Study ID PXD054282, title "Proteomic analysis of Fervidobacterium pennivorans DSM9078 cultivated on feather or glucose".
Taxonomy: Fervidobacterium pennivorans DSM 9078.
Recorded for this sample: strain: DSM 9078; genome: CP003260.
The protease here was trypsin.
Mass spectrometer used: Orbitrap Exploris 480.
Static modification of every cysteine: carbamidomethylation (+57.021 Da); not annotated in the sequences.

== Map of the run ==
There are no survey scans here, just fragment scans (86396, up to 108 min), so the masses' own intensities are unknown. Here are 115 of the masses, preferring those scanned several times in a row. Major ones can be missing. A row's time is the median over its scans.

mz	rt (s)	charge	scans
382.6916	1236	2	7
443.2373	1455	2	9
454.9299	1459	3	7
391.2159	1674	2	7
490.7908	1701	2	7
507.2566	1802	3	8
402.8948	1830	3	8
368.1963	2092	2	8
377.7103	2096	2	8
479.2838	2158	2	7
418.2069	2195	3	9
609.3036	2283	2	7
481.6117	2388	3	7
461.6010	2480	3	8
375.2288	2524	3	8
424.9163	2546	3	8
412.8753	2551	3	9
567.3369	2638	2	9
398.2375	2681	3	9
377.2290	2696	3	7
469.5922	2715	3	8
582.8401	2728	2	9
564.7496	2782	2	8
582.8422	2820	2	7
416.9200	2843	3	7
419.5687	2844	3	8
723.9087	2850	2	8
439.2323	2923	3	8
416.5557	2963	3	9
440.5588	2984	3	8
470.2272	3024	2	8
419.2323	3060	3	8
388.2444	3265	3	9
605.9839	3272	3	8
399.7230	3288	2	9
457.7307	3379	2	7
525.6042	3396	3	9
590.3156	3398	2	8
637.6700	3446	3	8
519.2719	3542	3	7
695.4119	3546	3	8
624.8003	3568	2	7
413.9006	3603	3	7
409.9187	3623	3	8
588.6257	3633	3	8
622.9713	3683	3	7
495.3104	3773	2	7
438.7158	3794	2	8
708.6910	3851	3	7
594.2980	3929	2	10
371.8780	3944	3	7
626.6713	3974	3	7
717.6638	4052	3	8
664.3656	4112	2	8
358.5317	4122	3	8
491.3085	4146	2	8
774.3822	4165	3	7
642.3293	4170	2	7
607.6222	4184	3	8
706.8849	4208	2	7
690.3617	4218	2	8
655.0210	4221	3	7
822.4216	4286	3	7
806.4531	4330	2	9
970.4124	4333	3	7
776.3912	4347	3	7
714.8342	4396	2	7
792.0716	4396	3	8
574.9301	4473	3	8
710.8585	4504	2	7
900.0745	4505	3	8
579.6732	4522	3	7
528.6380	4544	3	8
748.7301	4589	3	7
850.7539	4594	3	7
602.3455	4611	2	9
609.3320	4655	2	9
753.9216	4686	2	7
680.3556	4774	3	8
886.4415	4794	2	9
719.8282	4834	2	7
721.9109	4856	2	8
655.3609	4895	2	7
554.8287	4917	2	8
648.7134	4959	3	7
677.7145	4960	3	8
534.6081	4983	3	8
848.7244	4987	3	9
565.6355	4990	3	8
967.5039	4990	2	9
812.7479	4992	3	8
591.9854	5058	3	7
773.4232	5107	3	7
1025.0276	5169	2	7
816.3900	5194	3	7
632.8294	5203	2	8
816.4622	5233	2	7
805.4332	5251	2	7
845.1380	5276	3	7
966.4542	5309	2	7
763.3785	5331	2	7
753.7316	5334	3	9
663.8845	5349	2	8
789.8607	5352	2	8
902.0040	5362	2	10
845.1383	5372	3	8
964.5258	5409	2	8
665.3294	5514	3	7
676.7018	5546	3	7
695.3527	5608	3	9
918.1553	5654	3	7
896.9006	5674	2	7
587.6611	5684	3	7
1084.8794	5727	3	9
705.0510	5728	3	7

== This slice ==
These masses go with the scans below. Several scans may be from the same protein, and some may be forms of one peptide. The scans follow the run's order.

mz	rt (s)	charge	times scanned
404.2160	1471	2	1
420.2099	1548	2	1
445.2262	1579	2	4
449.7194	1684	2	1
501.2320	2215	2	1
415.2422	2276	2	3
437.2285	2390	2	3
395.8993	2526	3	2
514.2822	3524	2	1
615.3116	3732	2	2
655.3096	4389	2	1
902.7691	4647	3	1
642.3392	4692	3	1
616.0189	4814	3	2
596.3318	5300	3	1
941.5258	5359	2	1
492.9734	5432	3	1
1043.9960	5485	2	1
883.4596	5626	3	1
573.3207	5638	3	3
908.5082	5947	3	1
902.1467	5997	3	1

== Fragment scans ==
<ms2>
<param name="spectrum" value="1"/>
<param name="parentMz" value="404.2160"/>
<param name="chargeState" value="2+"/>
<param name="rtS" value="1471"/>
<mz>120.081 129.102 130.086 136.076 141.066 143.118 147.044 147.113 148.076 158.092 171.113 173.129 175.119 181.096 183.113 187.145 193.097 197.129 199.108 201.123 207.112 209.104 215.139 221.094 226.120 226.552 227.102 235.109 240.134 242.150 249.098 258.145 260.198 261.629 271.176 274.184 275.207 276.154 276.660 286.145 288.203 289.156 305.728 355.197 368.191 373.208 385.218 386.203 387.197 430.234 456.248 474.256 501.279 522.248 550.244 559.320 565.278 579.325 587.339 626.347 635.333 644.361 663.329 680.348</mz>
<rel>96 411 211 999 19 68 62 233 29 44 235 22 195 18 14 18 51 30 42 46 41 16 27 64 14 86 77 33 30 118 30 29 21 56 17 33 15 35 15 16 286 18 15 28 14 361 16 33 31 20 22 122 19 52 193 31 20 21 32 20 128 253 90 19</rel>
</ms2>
Suggested sequence: YGITPEK (near certain)
Protein: Tetratricopeptide repeat protein (Ferpe_1288, H9UCX5)
Assigned peaks: y1 at 147.113, y2 at 276.154, y3 at 373.208, y4 at 474.256, y5 at 587.339, y6 at 644.361, b2 at 221.094, y1-H2O at 129.102, y1-NH3 at 130.086, y2-H2O at 258.145, y3-H2O at 355.197, y4-H2O at 456.248, y6-H2O at 626.347, a2 at 193.097, int(GI-CO) at 143.118, int(GI) at 171.113, int(TP-H2O) at 181.096, int(IT-CO) at 187.145, int(IT-H2O) at 197.129, int(TP) at 199.108, int(IT) at 215.139, int(PE) at 227.102, imm Y at 136.076

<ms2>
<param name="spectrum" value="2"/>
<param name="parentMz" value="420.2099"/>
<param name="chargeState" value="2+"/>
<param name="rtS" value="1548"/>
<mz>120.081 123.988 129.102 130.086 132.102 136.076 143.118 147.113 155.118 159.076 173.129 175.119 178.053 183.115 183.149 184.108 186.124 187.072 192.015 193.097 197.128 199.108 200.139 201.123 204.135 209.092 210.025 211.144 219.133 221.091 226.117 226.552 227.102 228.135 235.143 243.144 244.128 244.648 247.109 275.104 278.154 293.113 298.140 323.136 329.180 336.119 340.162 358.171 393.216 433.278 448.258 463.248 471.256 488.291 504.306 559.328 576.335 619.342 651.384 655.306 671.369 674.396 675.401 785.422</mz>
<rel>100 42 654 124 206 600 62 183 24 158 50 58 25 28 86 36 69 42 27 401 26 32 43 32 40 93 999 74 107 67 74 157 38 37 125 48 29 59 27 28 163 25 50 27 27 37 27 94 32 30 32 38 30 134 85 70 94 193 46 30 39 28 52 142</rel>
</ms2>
Suggested sequence: AKEYESL (long shot)
Protein: Tetratricopeptide repeat protein (Ferpe_1288, H9UCX5), if the peptide is right
Assigned peaks: y1 at 132.102, y2 at 219.133, b2 at 200.139, b3 at 329.180, y2-H2O at 201.123, b2-NH3 at 183.115, imm Y at 136.076

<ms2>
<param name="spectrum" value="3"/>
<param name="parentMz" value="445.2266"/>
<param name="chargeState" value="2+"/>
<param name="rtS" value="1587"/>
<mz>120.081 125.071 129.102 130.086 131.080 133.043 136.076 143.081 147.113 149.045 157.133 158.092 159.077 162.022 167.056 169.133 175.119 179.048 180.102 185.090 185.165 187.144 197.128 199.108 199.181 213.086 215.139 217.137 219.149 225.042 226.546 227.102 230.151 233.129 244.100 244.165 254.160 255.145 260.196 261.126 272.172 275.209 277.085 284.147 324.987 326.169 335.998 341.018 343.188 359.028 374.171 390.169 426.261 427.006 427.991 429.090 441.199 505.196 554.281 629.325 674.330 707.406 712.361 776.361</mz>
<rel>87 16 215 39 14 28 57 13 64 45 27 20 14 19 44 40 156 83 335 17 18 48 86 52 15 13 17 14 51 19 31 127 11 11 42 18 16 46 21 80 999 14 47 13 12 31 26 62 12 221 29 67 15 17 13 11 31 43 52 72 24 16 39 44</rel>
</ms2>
Suggested sequence: IM[+15.9949]EIDPR (near certain)
Protein: Tetratricopeptide repeat protein (Ferpe_1288, H9UCX5)
Assigned peaks: y1 at 175.119, y2 at 272.172, y5 at 629.325, y6 at 776.361, b2 at 261.126, b3 at 390.169, y1-NH3 at 158.092, y2-H2O at 254.160, y2-NH3 at 255.145, y6-CH4SO at 712.361, b2-CH4SO at 197.128, b3-CH4SO at 326.169, b5-CH4SO at 554.281, a2 at 233.129, int(M[+15.9949]EID) at 505.196

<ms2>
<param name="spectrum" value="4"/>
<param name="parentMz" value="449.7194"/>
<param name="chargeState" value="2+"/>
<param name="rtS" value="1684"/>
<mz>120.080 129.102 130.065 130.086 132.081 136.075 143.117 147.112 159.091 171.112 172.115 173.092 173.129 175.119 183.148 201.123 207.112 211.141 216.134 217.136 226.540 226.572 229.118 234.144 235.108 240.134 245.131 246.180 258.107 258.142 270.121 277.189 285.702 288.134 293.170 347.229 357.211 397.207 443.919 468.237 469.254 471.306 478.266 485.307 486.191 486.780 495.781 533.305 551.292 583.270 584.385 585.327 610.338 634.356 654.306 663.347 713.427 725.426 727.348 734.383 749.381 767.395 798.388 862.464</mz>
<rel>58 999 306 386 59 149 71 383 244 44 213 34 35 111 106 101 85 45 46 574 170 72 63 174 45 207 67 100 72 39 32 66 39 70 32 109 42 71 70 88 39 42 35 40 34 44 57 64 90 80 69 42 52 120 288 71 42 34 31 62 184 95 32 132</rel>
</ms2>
Suggested sequence: MLADAYSK (near certain)
Protein: Tetratricopeptide repeat protein (Ferpe_1288, H9UCX5)
Assigned peaks: y1 at 147.112, y2 at 234.144, y3 at 397.207, y5 at 583.270, y6 at 654.306, y7 at 767.395, b2 at 245.131, y1-H2O at 129.102, y1-NH3 at 130.086, y2-H2O at 216.134, y7-H2O at 749.381, a2 at 217.136, int(ADA) at 258.107, imm Y at 136.075

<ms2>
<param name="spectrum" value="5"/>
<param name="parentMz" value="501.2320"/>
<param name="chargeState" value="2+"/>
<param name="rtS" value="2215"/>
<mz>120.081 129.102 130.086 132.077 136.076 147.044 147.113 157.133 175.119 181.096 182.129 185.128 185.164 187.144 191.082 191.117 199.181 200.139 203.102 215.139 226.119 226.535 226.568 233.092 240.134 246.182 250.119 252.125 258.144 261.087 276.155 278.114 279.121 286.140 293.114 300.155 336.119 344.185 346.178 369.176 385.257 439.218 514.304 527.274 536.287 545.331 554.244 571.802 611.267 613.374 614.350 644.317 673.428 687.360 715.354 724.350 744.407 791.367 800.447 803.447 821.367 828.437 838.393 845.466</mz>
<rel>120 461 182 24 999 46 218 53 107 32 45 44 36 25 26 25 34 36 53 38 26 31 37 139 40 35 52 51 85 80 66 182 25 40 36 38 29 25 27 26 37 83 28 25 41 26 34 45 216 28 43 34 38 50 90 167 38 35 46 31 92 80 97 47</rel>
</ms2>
Suggested sequence: YNIGDYEK (near certain)
Protein: Tetratricopeptide repeat protein (Ferpe_1288, H9UCX5)
Assigned peaks: y1 at 147.113, y2 at 276.155, y3 at 439.218, y4 at 554.244, y5 at 611.267, y6 at 724.350, y7 at 838.393, b2 at 278.114, y1-H2O at 129.102, y1-NH3 at 130.086, y2-H2O at 258.144, y7-NH3 at 821.367, b2-NH3 at 261.087, a2 at 250.119, int(IGD) at 286.140, int(YE) at 293.114, int(GDY) at 336.119, imm Y at 136.076

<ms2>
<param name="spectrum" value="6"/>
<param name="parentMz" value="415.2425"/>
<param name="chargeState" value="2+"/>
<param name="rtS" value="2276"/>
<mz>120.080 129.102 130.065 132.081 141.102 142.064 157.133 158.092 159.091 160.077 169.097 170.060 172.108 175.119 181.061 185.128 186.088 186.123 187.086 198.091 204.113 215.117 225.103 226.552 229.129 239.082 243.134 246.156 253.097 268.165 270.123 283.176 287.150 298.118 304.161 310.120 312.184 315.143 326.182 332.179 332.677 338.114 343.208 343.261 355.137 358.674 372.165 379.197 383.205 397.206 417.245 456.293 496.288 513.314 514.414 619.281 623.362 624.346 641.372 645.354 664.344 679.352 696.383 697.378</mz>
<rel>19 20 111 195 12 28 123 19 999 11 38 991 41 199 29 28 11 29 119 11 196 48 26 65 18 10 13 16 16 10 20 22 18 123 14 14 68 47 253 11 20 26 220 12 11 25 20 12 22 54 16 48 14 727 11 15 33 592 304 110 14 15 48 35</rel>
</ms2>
Suggested sequence: no peptide assigned
Several fragments fit a peptide of similar m/z: WQGLPAR (2+), giving y1 at 175.119, y2 at 246.156, b2 at 315.143, y3 at 343.208, b3 at 372.165, y4 at 456.293, y5 at 513.314, y6 at 641.372

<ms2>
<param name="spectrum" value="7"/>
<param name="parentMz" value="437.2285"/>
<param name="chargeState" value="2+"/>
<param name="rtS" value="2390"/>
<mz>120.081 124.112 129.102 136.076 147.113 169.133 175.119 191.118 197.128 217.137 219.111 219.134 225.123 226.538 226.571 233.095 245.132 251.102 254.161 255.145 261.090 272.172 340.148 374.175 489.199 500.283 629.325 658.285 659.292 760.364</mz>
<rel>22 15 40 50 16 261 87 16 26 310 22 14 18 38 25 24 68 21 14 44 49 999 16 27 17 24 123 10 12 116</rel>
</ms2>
Against scan 3, this peptide measures about 16.00 Da lighter. The peaks in common include that scan's y1, y2 and y5. Shifted by that mass: that scan's b2 to 245.132, b3 to 374.175, y6 to 760.364.
Suggested sequence: IMEIDPR (near certain)
Protein: Tetratricopeptide repeat protein (Ferpe_1288, H9UCX5)
Assigned peaks: y1 at 175.119, y2 at 272.172, y4 at 500.283, y5 at 629.325, y6 at 760.364, b2 at 245.132, b3 at 374.175, y2-H2O at 254.161, y2-NH3 at 255.145, a2 at 217.137, int(ME-CO) at 233.095, int(ME) at 261.090, int(MEID) at 489.199

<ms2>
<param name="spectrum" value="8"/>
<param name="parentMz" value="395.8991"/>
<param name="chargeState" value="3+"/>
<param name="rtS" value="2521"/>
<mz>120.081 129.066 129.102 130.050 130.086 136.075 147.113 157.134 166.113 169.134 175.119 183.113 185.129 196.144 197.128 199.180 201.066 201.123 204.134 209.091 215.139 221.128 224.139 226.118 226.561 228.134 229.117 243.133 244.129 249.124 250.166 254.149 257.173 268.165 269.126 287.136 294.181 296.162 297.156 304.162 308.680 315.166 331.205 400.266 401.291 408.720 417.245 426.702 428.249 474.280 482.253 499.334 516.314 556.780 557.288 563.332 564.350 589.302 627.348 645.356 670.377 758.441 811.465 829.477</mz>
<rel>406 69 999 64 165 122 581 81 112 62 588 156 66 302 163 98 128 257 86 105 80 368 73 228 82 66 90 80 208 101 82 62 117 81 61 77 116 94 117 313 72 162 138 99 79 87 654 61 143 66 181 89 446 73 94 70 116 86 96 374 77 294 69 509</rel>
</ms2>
Suggested sequence: IDKAIEVLER (near certain)
Protein: Tetratricopeptide repeat protein (Ferpe_1288, H9UCX5)
Assigned peaks: y1 at 175.119, y2 at 304.162, y3 at 417.245, y4 at 516.314, y5 at 645.356, y6 at 758.441, y7 at 829.477, b2 at 229.117, b4 at 428.249, b6 at 670.377, y2-NH3 at 287.136, y5-H2O at 627.348, y7-H2O at 811.465, a2 at 201.123, int(DKA) at 315.166

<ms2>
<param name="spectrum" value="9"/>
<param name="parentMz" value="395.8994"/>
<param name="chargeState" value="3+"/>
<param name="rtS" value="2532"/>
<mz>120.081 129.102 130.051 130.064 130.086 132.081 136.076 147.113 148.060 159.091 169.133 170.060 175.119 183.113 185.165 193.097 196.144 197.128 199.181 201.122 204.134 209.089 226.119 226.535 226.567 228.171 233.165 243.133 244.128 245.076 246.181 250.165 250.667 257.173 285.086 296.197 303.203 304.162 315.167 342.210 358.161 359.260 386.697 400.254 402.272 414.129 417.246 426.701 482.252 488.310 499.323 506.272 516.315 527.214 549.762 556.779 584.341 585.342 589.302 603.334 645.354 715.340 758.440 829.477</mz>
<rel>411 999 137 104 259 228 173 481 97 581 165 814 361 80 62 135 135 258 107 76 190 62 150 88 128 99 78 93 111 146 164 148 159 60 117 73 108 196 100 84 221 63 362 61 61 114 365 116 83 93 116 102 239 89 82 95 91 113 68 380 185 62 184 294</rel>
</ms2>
The same precursor as scan 8 and at about the same time. Recurring here: that scan's y1, y2, y3, y4, y5, y6 and y7.
Suggested sequence: IDKAIEVLER (near certain)
Protein: Tetratricopeptide repeat protein (Ferpe_1288, H9UCX5)
Assigned peaks: y1 at 175.119, y2 at 304.162, y3 at 417.246, y4 at 516.315, y5 at 645.354, y6 at 758.440, y7 at 829.477, a2 at 201.122

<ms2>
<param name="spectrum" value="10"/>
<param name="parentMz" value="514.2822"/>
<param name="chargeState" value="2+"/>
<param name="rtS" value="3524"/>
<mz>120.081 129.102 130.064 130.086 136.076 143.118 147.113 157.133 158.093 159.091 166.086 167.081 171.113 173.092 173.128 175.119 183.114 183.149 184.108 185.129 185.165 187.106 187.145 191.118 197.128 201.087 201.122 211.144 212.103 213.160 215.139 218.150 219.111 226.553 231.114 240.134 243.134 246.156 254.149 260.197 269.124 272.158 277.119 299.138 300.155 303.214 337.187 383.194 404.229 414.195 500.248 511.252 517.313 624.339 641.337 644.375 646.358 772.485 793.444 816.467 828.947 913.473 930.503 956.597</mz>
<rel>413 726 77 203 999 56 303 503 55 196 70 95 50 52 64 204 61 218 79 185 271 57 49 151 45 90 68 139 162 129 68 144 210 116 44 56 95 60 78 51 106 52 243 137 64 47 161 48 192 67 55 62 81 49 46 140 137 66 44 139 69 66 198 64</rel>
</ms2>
Suggested sequence: PNGIEIWAK (near certain)
Protein: Tetratricopeptide repeat protein (Ferpe_1288, H9UCX5)
Assigned peaks: y1 at 147.113, y2 at 218.150, y3 at 404.229, y4 at 517.313, y5 at 646.358, y7 at 816.467, y8 at 930.503, b2 at 212.103, b3 at 269.124, b5 at 511.252, b6 at 624.339, y1-H2O at 129.102, y1-NH3 at 130.086, y2-NH3 at 201.122, y8-NH3 at 913.473, a2 at 184.108, int(GIE) at 300.155, int(NGIE) at 414.195, int(EIWA) at 500.248, imm W at 159.091

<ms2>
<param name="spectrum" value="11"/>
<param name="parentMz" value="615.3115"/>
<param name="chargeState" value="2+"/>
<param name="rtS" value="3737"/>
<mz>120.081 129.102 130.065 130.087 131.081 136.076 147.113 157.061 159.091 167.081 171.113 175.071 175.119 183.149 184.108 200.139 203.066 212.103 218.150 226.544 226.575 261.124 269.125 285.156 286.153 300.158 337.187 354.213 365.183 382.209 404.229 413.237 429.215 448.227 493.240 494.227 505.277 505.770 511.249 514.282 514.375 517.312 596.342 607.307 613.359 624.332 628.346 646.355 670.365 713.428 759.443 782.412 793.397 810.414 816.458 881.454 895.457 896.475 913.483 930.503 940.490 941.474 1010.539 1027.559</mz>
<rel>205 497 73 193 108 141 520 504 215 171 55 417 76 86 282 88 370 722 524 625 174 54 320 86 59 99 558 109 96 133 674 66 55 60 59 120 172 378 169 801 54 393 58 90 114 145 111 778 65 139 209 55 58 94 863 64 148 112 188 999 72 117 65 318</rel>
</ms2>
Against scan 10, the neutral mass is about 202.06 Da heavier. The peaks in common include that scan's y1, y2, y3, y4, y5, y7 and y8.
Suggested sequence: SDPNGIEIWAK (near certain)
Protein: Tetratricopeptide repeat protein (Ferpe_1288, H9UCX5)
Assigned peaks: y1 at 147.113, y2 at 218.150, y3 at 404.229, y4 at 517.312, y5 at 646.355, y6 at 759.443, y7 at 816.458, y8 at 930.503, y9 at 1027.559, y9++ at 514.282, b2 at 203.066, y1-H2O at 129.102, y1-NH3 at 130.087, y2-H2O at 200.139, y5-H2O at 628.346, y8-NH3 at 913.483, y9-NH3 at 1010.539, y9-H2O++ at 505.277, y9-NH3++ at 505.770, a2 at 175.071, int(GI) at 171.113, int(PN-CO) at 184.108, int(PN) at 212.103, int(PNG) at 269.125, int(NGI) at 285.156, int(GIE) at 300.158, int(PNGI) at 382.209, int(GIEI) at 413.237, int(EIW) at 429.215, int(PNGIE) at 511.249, int(PNGIEI) at 624.332, imm W at 159.091

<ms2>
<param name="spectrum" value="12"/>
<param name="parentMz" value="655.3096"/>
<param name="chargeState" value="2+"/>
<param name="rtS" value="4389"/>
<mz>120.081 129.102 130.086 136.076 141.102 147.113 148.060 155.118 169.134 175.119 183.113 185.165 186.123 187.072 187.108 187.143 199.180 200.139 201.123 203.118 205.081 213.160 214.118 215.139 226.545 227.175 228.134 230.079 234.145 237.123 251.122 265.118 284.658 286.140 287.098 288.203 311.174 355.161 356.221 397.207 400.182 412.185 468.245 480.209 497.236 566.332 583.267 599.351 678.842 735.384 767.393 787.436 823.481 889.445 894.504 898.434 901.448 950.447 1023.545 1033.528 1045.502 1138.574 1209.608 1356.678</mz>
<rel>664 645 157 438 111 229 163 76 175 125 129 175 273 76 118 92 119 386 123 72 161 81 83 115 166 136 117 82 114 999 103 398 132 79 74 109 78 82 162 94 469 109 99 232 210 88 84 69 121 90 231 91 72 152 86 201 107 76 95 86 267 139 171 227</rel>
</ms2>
Compared with scan 4, the neutral mass is about 411.18 Da heavier. Shared peaks include scan 4's y1, y2, y3, y5 and y7.
Suggested sequence: TYFMLADAYSK (near certain)
Protein: Tetratricopeptide repeat protein (Ferpe_1288, H9UCX5)
Assigned peaks: y1 at 147.113, y2 at 234.145, y3 at 397.207, y4 at 468.245, y5 at 583.267, y7 at 767.393, y8 at 898.434, y9 at 1045.502, b2 at 265.118, b3 at 412.185, y1-H2O at 129.102, y1-NH3 at 130.086, a2 at 237.123, imm F at 120.081, imm Y at 136.076

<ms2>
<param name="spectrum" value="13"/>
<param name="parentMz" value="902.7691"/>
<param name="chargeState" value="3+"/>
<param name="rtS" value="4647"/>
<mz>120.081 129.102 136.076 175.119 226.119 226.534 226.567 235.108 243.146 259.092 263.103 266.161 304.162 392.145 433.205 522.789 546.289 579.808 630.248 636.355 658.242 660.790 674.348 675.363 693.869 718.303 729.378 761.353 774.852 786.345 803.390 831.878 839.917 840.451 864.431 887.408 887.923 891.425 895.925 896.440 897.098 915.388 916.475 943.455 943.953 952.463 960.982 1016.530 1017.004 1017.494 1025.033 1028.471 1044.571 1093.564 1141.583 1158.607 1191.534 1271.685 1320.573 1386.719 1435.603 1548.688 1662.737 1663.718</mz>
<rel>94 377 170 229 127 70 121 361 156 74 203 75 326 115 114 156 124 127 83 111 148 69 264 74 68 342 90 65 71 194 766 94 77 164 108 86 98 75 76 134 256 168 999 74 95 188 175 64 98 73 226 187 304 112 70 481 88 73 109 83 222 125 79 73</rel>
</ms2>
Suggested sequence: DFEEHKELYEDINKLEQLEER (near certain)
Protein: Tetratricopeptide repeat protein (Ferpe_1288, H9UCX5)
Assigned peaks: y1 at 175.119, y2 at 304.162, y3 at 433.205, y4 at 546.289, y5 at 674.348, y6 at 803.390, y7 at 916.475, y8 at 1044.571, y8++ at 522.789, y9 at 1158.607, y9++ at 579.808, y10 at 1271.685, y10++ at 636.355, y11 at 1386.719, y11++ at 693.869, y13++ at 839.917, y15++ at 960.982, y16++ at 1025.033, y17++ at 1093.564, y20+++ at 864.431, b2 at 263.103, b3 at 392.145, b5 at 658.242, b6 at 786.345, b7 at 915.388, b8 at 1028.471, b9 at 1191.534, b10 at 1320.573, b10++ at 660.790, b11 at 1435.603, b11++ at 718.303, b12 at 1548.688, b12++ at 774.852, b13 at 1662.737, b13++ at 831.878, b14++ at 895.925, b15++ at 952.463, y9-NH3 at 1141.583, y16-NH3++ at 1016.530, b14-NH3++ at 887.408, b15-H2O++ at 943.455, b15-NH3++ at 943.953, a2 at 235.108, a5 at 630.248, parent-NH3+++ at 897.098, int(NK) at 243.146, int(EE) at 259.092, int(HK) at 266.161, imm F at 120.081, imm Y at 136.076

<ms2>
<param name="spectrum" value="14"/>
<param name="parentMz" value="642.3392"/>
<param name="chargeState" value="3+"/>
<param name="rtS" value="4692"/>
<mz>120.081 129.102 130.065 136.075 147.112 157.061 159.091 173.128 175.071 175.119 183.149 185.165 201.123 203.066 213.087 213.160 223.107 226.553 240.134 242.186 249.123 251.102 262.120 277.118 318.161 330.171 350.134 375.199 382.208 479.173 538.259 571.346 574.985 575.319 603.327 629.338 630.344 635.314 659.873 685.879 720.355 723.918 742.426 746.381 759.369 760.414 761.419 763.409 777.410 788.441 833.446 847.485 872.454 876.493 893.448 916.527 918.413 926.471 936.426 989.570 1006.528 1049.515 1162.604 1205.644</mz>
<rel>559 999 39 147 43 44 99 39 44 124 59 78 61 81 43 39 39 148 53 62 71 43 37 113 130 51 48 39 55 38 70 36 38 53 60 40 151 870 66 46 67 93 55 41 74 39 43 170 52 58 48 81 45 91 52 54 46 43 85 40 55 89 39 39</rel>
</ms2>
Suggested sequence: SDFEKLSELLKPYAER (near certain)
Protein: Uncharacterized protein (Ferpe_0288, H9UA86)
Assigned peaks: y1 at 175.119, y3 at 375.199, y4 at 538.259, y5 at 635.314, y5++ at 318.161, y6 at 763.409, y6++ at 382.208, y7 at 876.493, y8 at 989.570, y10 at 1205.644, y10++ at 603.327, y11++ at 659.873, y12++ at 723.918, y13++ at 788.441, y14+++ at 574.985, b2 at 203.066, b3 at 350.134, b4 at 479.173, b6 at 720.355, b8 at 936.426, b9 at 1049.515, b10 at 1162.604, y6-NH3 at 746.381, b8-H2O at 918.413, a2 at 175.071, int(LS-CO) at 173.128, int(LS) at 201.123, int(KL) at 242.186, int(FE-CO) at 249.123, int(FE) at 277.118, imm F at 120.081, imm Y at 136.075, y14+++ isotope at 575.319

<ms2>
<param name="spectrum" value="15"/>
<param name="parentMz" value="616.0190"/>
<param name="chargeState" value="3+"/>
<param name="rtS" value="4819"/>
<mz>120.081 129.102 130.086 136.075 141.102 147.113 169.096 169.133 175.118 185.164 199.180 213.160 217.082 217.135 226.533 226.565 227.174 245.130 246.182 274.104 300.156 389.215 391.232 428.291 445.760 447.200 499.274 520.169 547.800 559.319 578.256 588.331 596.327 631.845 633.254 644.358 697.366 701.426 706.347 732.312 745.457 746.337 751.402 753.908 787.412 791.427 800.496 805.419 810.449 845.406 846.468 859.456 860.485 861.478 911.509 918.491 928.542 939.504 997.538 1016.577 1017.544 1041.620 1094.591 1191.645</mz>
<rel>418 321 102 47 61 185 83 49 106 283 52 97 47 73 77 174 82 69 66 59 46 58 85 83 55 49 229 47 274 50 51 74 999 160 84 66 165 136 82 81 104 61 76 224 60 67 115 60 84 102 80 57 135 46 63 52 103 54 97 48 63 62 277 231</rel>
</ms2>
Suggested sequence: KGNYDKVIQVIENVVK (near certain)
Protein: Tetratricopeptide repeat protein (Ferpe_1288, H9UCX5)
Assigned peaks: y1 at 147.113, y2 at 246.182, y5 at 588.331, y6 at 701.426, y7 at 800.496, y8 at 928.542, y9 at 1041.620, b5 at 578.256, b6 at 706.347, b7 at 805.419, b8 at 918.491, b13++ at 751.402, y1-H2O at 129.102, y1-NH3 at 130.086, y8-NH3 at 911.509, b2-NH3 at 169.096, b7-H2O at 787.412, imm Y at 136.075

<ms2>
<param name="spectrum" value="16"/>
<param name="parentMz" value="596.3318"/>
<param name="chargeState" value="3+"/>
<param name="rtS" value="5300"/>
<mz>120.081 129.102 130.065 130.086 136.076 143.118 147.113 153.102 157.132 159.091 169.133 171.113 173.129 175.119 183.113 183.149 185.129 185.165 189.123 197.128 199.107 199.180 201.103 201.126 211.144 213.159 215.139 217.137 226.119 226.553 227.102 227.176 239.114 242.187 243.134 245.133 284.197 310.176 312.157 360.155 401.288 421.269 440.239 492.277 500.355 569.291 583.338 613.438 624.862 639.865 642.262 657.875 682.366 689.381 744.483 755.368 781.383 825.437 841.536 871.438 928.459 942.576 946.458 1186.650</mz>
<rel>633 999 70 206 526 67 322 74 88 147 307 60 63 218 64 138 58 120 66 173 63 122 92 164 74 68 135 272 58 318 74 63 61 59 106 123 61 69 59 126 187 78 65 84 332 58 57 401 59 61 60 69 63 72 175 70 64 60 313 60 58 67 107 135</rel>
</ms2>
Suggested sequence: IMDIKDETPMLVILR (near certain)
Protein: Tetratricopeptide repeat protein (Ferpe_1288, H9UCX5)
Assigned peaks: y1 at 175.119, y3 at 401.288, y4 at 500.355, y5 at 613.438, y6 at 744.483, y7 at 841.536, y7++ at 421.269, y8 at 942.576, y10 at 1186.650, y11++ at 657.875, b2 at 245.133, b3 at 360.155, b8 at 946.458, b5-H2O at 583.338, b8-H2O at 928.459, a2 at 217.137

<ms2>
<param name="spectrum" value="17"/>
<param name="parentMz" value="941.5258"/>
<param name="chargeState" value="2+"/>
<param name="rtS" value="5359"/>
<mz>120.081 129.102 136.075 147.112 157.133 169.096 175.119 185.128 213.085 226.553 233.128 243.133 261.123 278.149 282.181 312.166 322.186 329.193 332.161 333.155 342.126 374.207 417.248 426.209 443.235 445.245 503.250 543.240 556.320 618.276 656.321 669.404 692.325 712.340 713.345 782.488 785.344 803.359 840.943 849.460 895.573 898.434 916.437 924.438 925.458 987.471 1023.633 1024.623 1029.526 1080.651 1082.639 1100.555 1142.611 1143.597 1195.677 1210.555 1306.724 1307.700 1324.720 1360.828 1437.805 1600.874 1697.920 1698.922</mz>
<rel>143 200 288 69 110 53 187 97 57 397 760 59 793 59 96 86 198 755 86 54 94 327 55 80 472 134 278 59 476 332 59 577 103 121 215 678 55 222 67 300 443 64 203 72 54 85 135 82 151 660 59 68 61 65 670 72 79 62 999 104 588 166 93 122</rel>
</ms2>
Suggested sequence: LAPYLEDGQIIILNPGR (near certain)
Protein: Glycerol-3-phosphate dehydrogenase (Ferpe_0740, H9UBG7)
Assigned peaks: y1 at 175.119, y3 at 329.193, y4 at 443.235, y5 at 556.320, y6 at 669.404, y7 at 782.488, y8 at 895.573, y9 at 1023.633, y10 at 1080.651, y11 at 1195.677, y12 at 1324.720, y13 at 1437.805, y14 at 1600.874, y15 at 1697.920, y15++ at 849.460, b2 at 185.128, b3 at 282.181, b4 at 445.245, b9 at 987.471, b10 at 1100.555, y3-NH3 at 312.166, y4-NH3 at 426.209, y12-NH3 at 1307.700, y15-NH3++ at 840.943, a2 at 157.133, a4 at 417.248, int(AP) at 169.096, int(PY-CO) at 233.128, int(LE) at 243.133, int(PY) at 261.123, int(APY) at 332.161, int(PYL) at 374.207, int(PYLE) at 503.250, int(PYLED) at 618.276, imm Y at 136.075, y15 isotope at 1698.922

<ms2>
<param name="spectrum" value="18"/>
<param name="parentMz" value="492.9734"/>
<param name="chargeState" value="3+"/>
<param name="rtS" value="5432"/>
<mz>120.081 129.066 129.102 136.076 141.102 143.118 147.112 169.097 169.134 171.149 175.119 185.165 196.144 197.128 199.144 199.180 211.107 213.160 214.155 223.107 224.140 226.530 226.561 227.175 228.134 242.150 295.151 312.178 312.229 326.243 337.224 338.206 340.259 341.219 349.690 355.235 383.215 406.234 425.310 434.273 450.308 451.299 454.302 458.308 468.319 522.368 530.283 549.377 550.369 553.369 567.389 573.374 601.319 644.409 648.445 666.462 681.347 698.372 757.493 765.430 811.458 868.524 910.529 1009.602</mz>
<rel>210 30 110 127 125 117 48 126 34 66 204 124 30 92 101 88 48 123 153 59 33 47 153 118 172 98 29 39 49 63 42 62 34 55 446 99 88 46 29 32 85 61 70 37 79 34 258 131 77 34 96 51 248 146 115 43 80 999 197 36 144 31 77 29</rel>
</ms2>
Suggested sequence: QLLLVVLPAFAHR (near certain)
Protein: Glycerol-3-phosphate dehydrogenase (Ferpe_0740, H9UBG7)
Assigned peaks: y1 at 175.119, y2 at 312.178, y3 at 383.215, y4 at 530.283, y5 at 601.319, y6 at 698.372, y6++ at 349.690, y7 at 811.458, y7++ at 406.234, y8 at 910.529, y9 at 1009.602, b2 at 242.150, b3 at 355.235, b4 at 468.319, b5 at 567.389, b6 at 666.462, y2-NH3 at 295.151, y6-NH3 at 681.347, b2-H2O at 224.140, b3-H2O at 337.224, b3-NH3 at 338.206, b4-H2O at 450.308, b5-H2O at 549.377, b6-H2O at 648.445, a2 at 214.155, int(PA-CO) at 141.102, int(PA) at 169.097, int(VV-CO) at 171.149, int(LV-CO) at 185.165, int(VV) at 199.144, int(LL-CO) at 199.180, int(LV) at 213.160, int(LL) at 227.175, int(LVV) at 312.229, int(LLV) at 326.243, int(LLL) at 340.259, int(LLVV) at 425.310, imm F at 120.081

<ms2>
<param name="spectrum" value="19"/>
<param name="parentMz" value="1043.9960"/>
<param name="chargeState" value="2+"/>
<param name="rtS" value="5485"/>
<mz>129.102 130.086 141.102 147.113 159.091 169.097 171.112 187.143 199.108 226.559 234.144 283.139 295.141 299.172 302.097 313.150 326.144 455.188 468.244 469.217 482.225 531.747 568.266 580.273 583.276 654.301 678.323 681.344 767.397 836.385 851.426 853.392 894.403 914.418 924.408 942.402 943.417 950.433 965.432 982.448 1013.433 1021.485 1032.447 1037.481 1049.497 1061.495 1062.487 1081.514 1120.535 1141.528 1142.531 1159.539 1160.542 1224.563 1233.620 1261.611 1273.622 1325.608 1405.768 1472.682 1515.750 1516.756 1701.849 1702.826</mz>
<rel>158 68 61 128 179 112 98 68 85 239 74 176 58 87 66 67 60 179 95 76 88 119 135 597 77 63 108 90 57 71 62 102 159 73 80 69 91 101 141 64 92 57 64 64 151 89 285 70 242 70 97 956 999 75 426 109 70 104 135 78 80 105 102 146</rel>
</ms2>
Suggested sequence: LSPTNTFTYFM[+15.9949]LADAYSK picked at isotope +1 (very likely)
Protein: Tetratricopeptide repeat protein (Ferpe_1288, H9UCX5)
Assigned peaks: y1 at 147.113, y2 at 234.144, y4 at 468.244, y5 at 583.276, y6 at 654.301, y7 at 767.397, y8 at 914.418, y9 at 1061.495, y10 at 1224.563, y11 at 1325.608, y12 at 1472.682, y1-H2O at 129.102, y1-NH3 at 130.086, y11-CH4SO at 1261.611

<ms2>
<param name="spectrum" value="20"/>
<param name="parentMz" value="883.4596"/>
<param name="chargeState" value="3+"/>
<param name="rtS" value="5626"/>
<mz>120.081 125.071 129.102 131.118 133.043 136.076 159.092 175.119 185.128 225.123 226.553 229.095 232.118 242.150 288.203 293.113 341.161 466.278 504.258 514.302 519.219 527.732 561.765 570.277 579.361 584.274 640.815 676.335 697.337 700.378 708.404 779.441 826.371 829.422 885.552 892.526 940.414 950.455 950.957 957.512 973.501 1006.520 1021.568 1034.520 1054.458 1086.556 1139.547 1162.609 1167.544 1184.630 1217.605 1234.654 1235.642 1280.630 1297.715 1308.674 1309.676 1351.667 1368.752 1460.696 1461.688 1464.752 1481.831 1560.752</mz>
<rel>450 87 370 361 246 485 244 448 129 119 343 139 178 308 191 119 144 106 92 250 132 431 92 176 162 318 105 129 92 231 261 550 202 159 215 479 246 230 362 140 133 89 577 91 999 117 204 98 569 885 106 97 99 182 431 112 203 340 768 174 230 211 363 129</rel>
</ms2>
Suggested sequence: FRETYENNIIALYELAELYKR (near certain)
Protein: Tetratricopeptide repeat protein (Ferpe_1288, H9UCX5)
Assigned peaks: y1 at 175.119, y3 at 466.278, y4 at 579.361, y5 at 708.404, y6 at 779.441, y7 at 892.526, y8 at 1021.568, y9 at 1184.630, y10 at 1297.715, y11 at 1368.752, y12 at 1481.831, b5 at 697.337, b6 at 826.371, b7 at 940.414, b8 at 1054.458, b8++ at 527.732, b9 at 1167.544, b9++ at 584.274, b10 at 1280.630, b10++ at 640.815, b11 at 1351.667, b11++ at 676.335, b12 at 1464.752, b8-NH3++ at 519.219, a9 at 1139.547, int(IA) at 185.128, int(NN) at 229.095, int(YE) at 293.113, imm F at 120.081, imm Y at 136.076

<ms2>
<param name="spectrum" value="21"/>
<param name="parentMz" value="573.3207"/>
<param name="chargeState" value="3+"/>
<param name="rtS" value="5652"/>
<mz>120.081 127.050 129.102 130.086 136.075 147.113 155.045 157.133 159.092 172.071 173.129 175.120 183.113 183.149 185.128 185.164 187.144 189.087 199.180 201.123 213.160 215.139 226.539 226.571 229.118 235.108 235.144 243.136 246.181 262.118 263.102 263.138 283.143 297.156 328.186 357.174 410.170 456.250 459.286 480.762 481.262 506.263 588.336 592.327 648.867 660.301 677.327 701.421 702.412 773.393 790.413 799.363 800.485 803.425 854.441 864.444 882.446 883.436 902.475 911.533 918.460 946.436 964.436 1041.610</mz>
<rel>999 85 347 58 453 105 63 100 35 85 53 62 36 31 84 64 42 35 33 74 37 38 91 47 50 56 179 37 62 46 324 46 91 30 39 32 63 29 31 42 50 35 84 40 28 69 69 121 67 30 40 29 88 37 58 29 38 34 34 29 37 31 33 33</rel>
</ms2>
Against scan 15, the neutral mass is about 128.09 Da lighter. Shared peaks include that scan's y1, y2, y5, y6, y7 and y9. Moved by the same mass: scan 15's b7 to 677.327 (b6 here), b8 to 790.413 (b7 here).
Suggested sequence: GNYDKVIQVIENVVK (near certain)
Protein: Tetratricopeptide repeat protein (Ferpe_1288, H9UCX5)
Assigned peaks: y1 at 147.113, y2 at 246.181, y3++ at 173.129, y4 at 459.286, y5 at 588.336, y6 at 701.421, y7 at 800.485, y9 at 1041.610, b2 at 172.071, b6 at 677.327, b7 at 790.413, b8 at 918.460, y1-H2O at 129.102, y1-NH3 at 130.086, y8-NH3 at 911.533, b2-NH3 at 155.045, b6-NH3 at 660.301, b7-NH3 at 773.393, int(IEN) at 357.174, int(YDKV) at 506.263, imm Y at 136.075

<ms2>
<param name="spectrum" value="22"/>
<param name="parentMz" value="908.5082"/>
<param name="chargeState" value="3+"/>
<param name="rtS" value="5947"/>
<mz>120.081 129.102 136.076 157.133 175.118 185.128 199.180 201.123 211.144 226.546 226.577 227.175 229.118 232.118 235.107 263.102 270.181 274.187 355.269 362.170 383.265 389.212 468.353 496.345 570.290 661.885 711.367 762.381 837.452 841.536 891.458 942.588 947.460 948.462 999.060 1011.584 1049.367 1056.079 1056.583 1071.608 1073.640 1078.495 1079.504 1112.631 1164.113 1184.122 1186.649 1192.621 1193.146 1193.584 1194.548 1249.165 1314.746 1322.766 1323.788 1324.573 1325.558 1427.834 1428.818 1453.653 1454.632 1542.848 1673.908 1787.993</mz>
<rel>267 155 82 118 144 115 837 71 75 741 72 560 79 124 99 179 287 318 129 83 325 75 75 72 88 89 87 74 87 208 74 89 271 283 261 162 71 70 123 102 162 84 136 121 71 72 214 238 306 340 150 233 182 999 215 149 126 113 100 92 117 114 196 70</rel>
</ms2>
Against scan 16, this peptide measures about 936.53 Da heavier. Shared peaks include that scan's y1, y7, y8 and y10.
Suggested sequence: LILGSENPLIMDIKDETPMLVILR (near certain)
Protein: Tetratricopeptide repeat protein (Ferpe_1288, H9UCX5)
Assigned peaks: y1 at 175.118, y7 at 841.536, y8 at 942.588, y9 at 1071.608, y10 at 1186.649, y11 at 1314.746, y12 at 1427.834, y13 at 1542.848, y14 at 1673.908, y14++ at 837.452, y17++ at 999.060, y18++ at 1056.079, y20++ at 1164.113, y21++ at 1192.621, y22++ at 1249.165, b2 at 227.175, b16++ at 891.458, y21-NH3++ at 1184.122, a2 at 199.180, y18++ isotope at 1056.583

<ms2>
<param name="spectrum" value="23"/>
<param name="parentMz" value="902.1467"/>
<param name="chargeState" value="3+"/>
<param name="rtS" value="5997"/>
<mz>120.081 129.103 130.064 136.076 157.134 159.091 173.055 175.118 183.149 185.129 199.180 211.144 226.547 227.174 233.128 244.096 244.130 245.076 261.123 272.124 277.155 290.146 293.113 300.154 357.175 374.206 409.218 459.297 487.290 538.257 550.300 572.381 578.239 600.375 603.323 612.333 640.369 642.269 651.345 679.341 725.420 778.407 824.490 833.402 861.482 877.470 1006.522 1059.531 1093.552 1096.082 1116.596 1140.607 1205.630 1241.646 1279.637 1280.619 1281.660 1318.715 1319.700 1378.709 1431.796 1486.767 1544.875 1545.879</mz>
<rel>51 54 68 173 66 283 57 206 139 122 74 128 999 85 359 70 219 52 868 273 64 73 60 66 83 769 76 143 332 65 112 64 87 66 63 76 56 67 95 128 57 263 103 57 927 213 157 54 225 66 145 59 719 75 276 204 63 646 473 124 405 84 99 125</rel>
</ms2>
Suggested sequence: IAALNEIVYEPIVWSEVVEFLDR (near certain)
Protein: Tetratricopeptide repeat protein (Ferpe_1288, H9UCX5)
Assigned peaks: y1 at 175.118, y2 at 290.146, y4 at 550.300, y5 at 679.341, y6 at 778.407, y7 at 877.470, y8 at 1006.522, y9 at 1093.552, y10 at 1279.637, y11 at 1378.709, b2 at 185.129, b6 at 612.333, b7 at 725.420, b8 at 824.490, b10 at 1116.596, a2 at 157.134, int(LNE) at 357.175, imm F at 120.081, imm Y at 136.076, imm W at 159.091

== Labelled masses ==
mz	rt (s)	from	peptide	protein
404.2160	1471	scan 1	YGITPEK	Tetratricopeptide repeat protein (H9UCX5)
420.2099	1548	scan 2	AKEYESL (only a guess)	Tetratricopeptide repeat protein (H9UCX5), if the peptide is right
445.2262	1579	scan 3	IM[+15.9949]EIDPR	Tetratricopeptide repeat protein (H9UCX5)
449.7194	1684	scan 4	MLADAYSK	Tetratricopeptide repeat protein (H9UCX5)
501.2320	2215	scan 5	YNIGDYEK	Tetratricopeptide repeat protein (H9UCX5)
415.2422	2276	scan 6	unassigned	-
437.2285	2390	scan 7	IMEIDPR	Tetratricopeptide repeat protein (H9UCX5)
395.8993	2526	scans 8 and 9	IDKAIEVLER	Tetratricopeptide repeat protein (H9UCX5)
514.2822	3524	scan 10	PNGIEIWAK	Tetratricopeptide repeat protein (H9UCX5)
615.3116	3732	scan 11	SDPNGIEIWAK	Tetratricopeptide repeat protein (H9UCX5)
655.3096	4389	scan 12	TYFMLADAYSK	Tetratricopeptide repeat protein (H9UCX5)
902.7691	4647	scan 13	DFEEHKELYEDINKLEQLEER	Tetratricopeptide repeat protein (H9UCX5)
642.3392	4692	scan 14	SDFEKLSELLKPYAER	Uncharacterized protein (H9UA86)
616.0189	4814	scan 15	KGNYDKVIQVIENVVK	Tetratricopeptide repeat protein (H9UCX5)
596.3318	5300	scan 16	IMDIKDETPMLVILR	Tetratricopeptide repeat protein (H9UCX5)
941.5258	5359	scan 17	LAPYLEDGQIIILNPGR	Glycerol-3-phosphate dehydrogenase (H9UBG7)
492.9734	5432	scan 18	QLLLVVLPAFAHR	Glycerol-3-phosphate dehydrogenase (H9UBG7)
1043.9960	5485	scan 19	LSPTNTFTYFM[+15.9949]LADAYSK picked at isotope +1	Tetratricopeptide repeat protein (H9UCX5)
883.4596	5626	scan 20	FRETYENNIIALYELAELYKR	Tetratricopeptide repeat protein (H9UCX5)
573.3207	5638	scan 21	GNYDKVIQVIENVVK	Tetratricopeptide repeat protein (H9UCX5)
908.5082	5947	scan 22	LILGSENPLIMDIKDETPMLVILR	Tetratricopeptide repeat protein (H9UCX5)
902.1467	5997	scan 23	IAALNEIVYEPIVWSEVVEFLDR	Tetratricopeptide repeat protein (H9UCX5)

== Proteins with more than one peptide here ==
- Scans 1, 3, 4, 5, 7, 8, 9, 10, 11, 12, 13, 15, 16, 19, 20, 21, 22 and 23: 16 peptides of Tetratricopeptide repeat protein (Ferpe_1288, H9UCX5). These scans cover residues 5-28, 42-92, 177-184, 195-212, 216-246, 260-277 and 282-297 of its 359 residues. Scan 2 may belong here too.
- Scans 17 and 18: 2 peptides of Glycerol-3-phosphate dehydrogenase (Ferpe_0740, H9UBG7). These scans cover residues 72-84 and 90-106 of its 359 residues.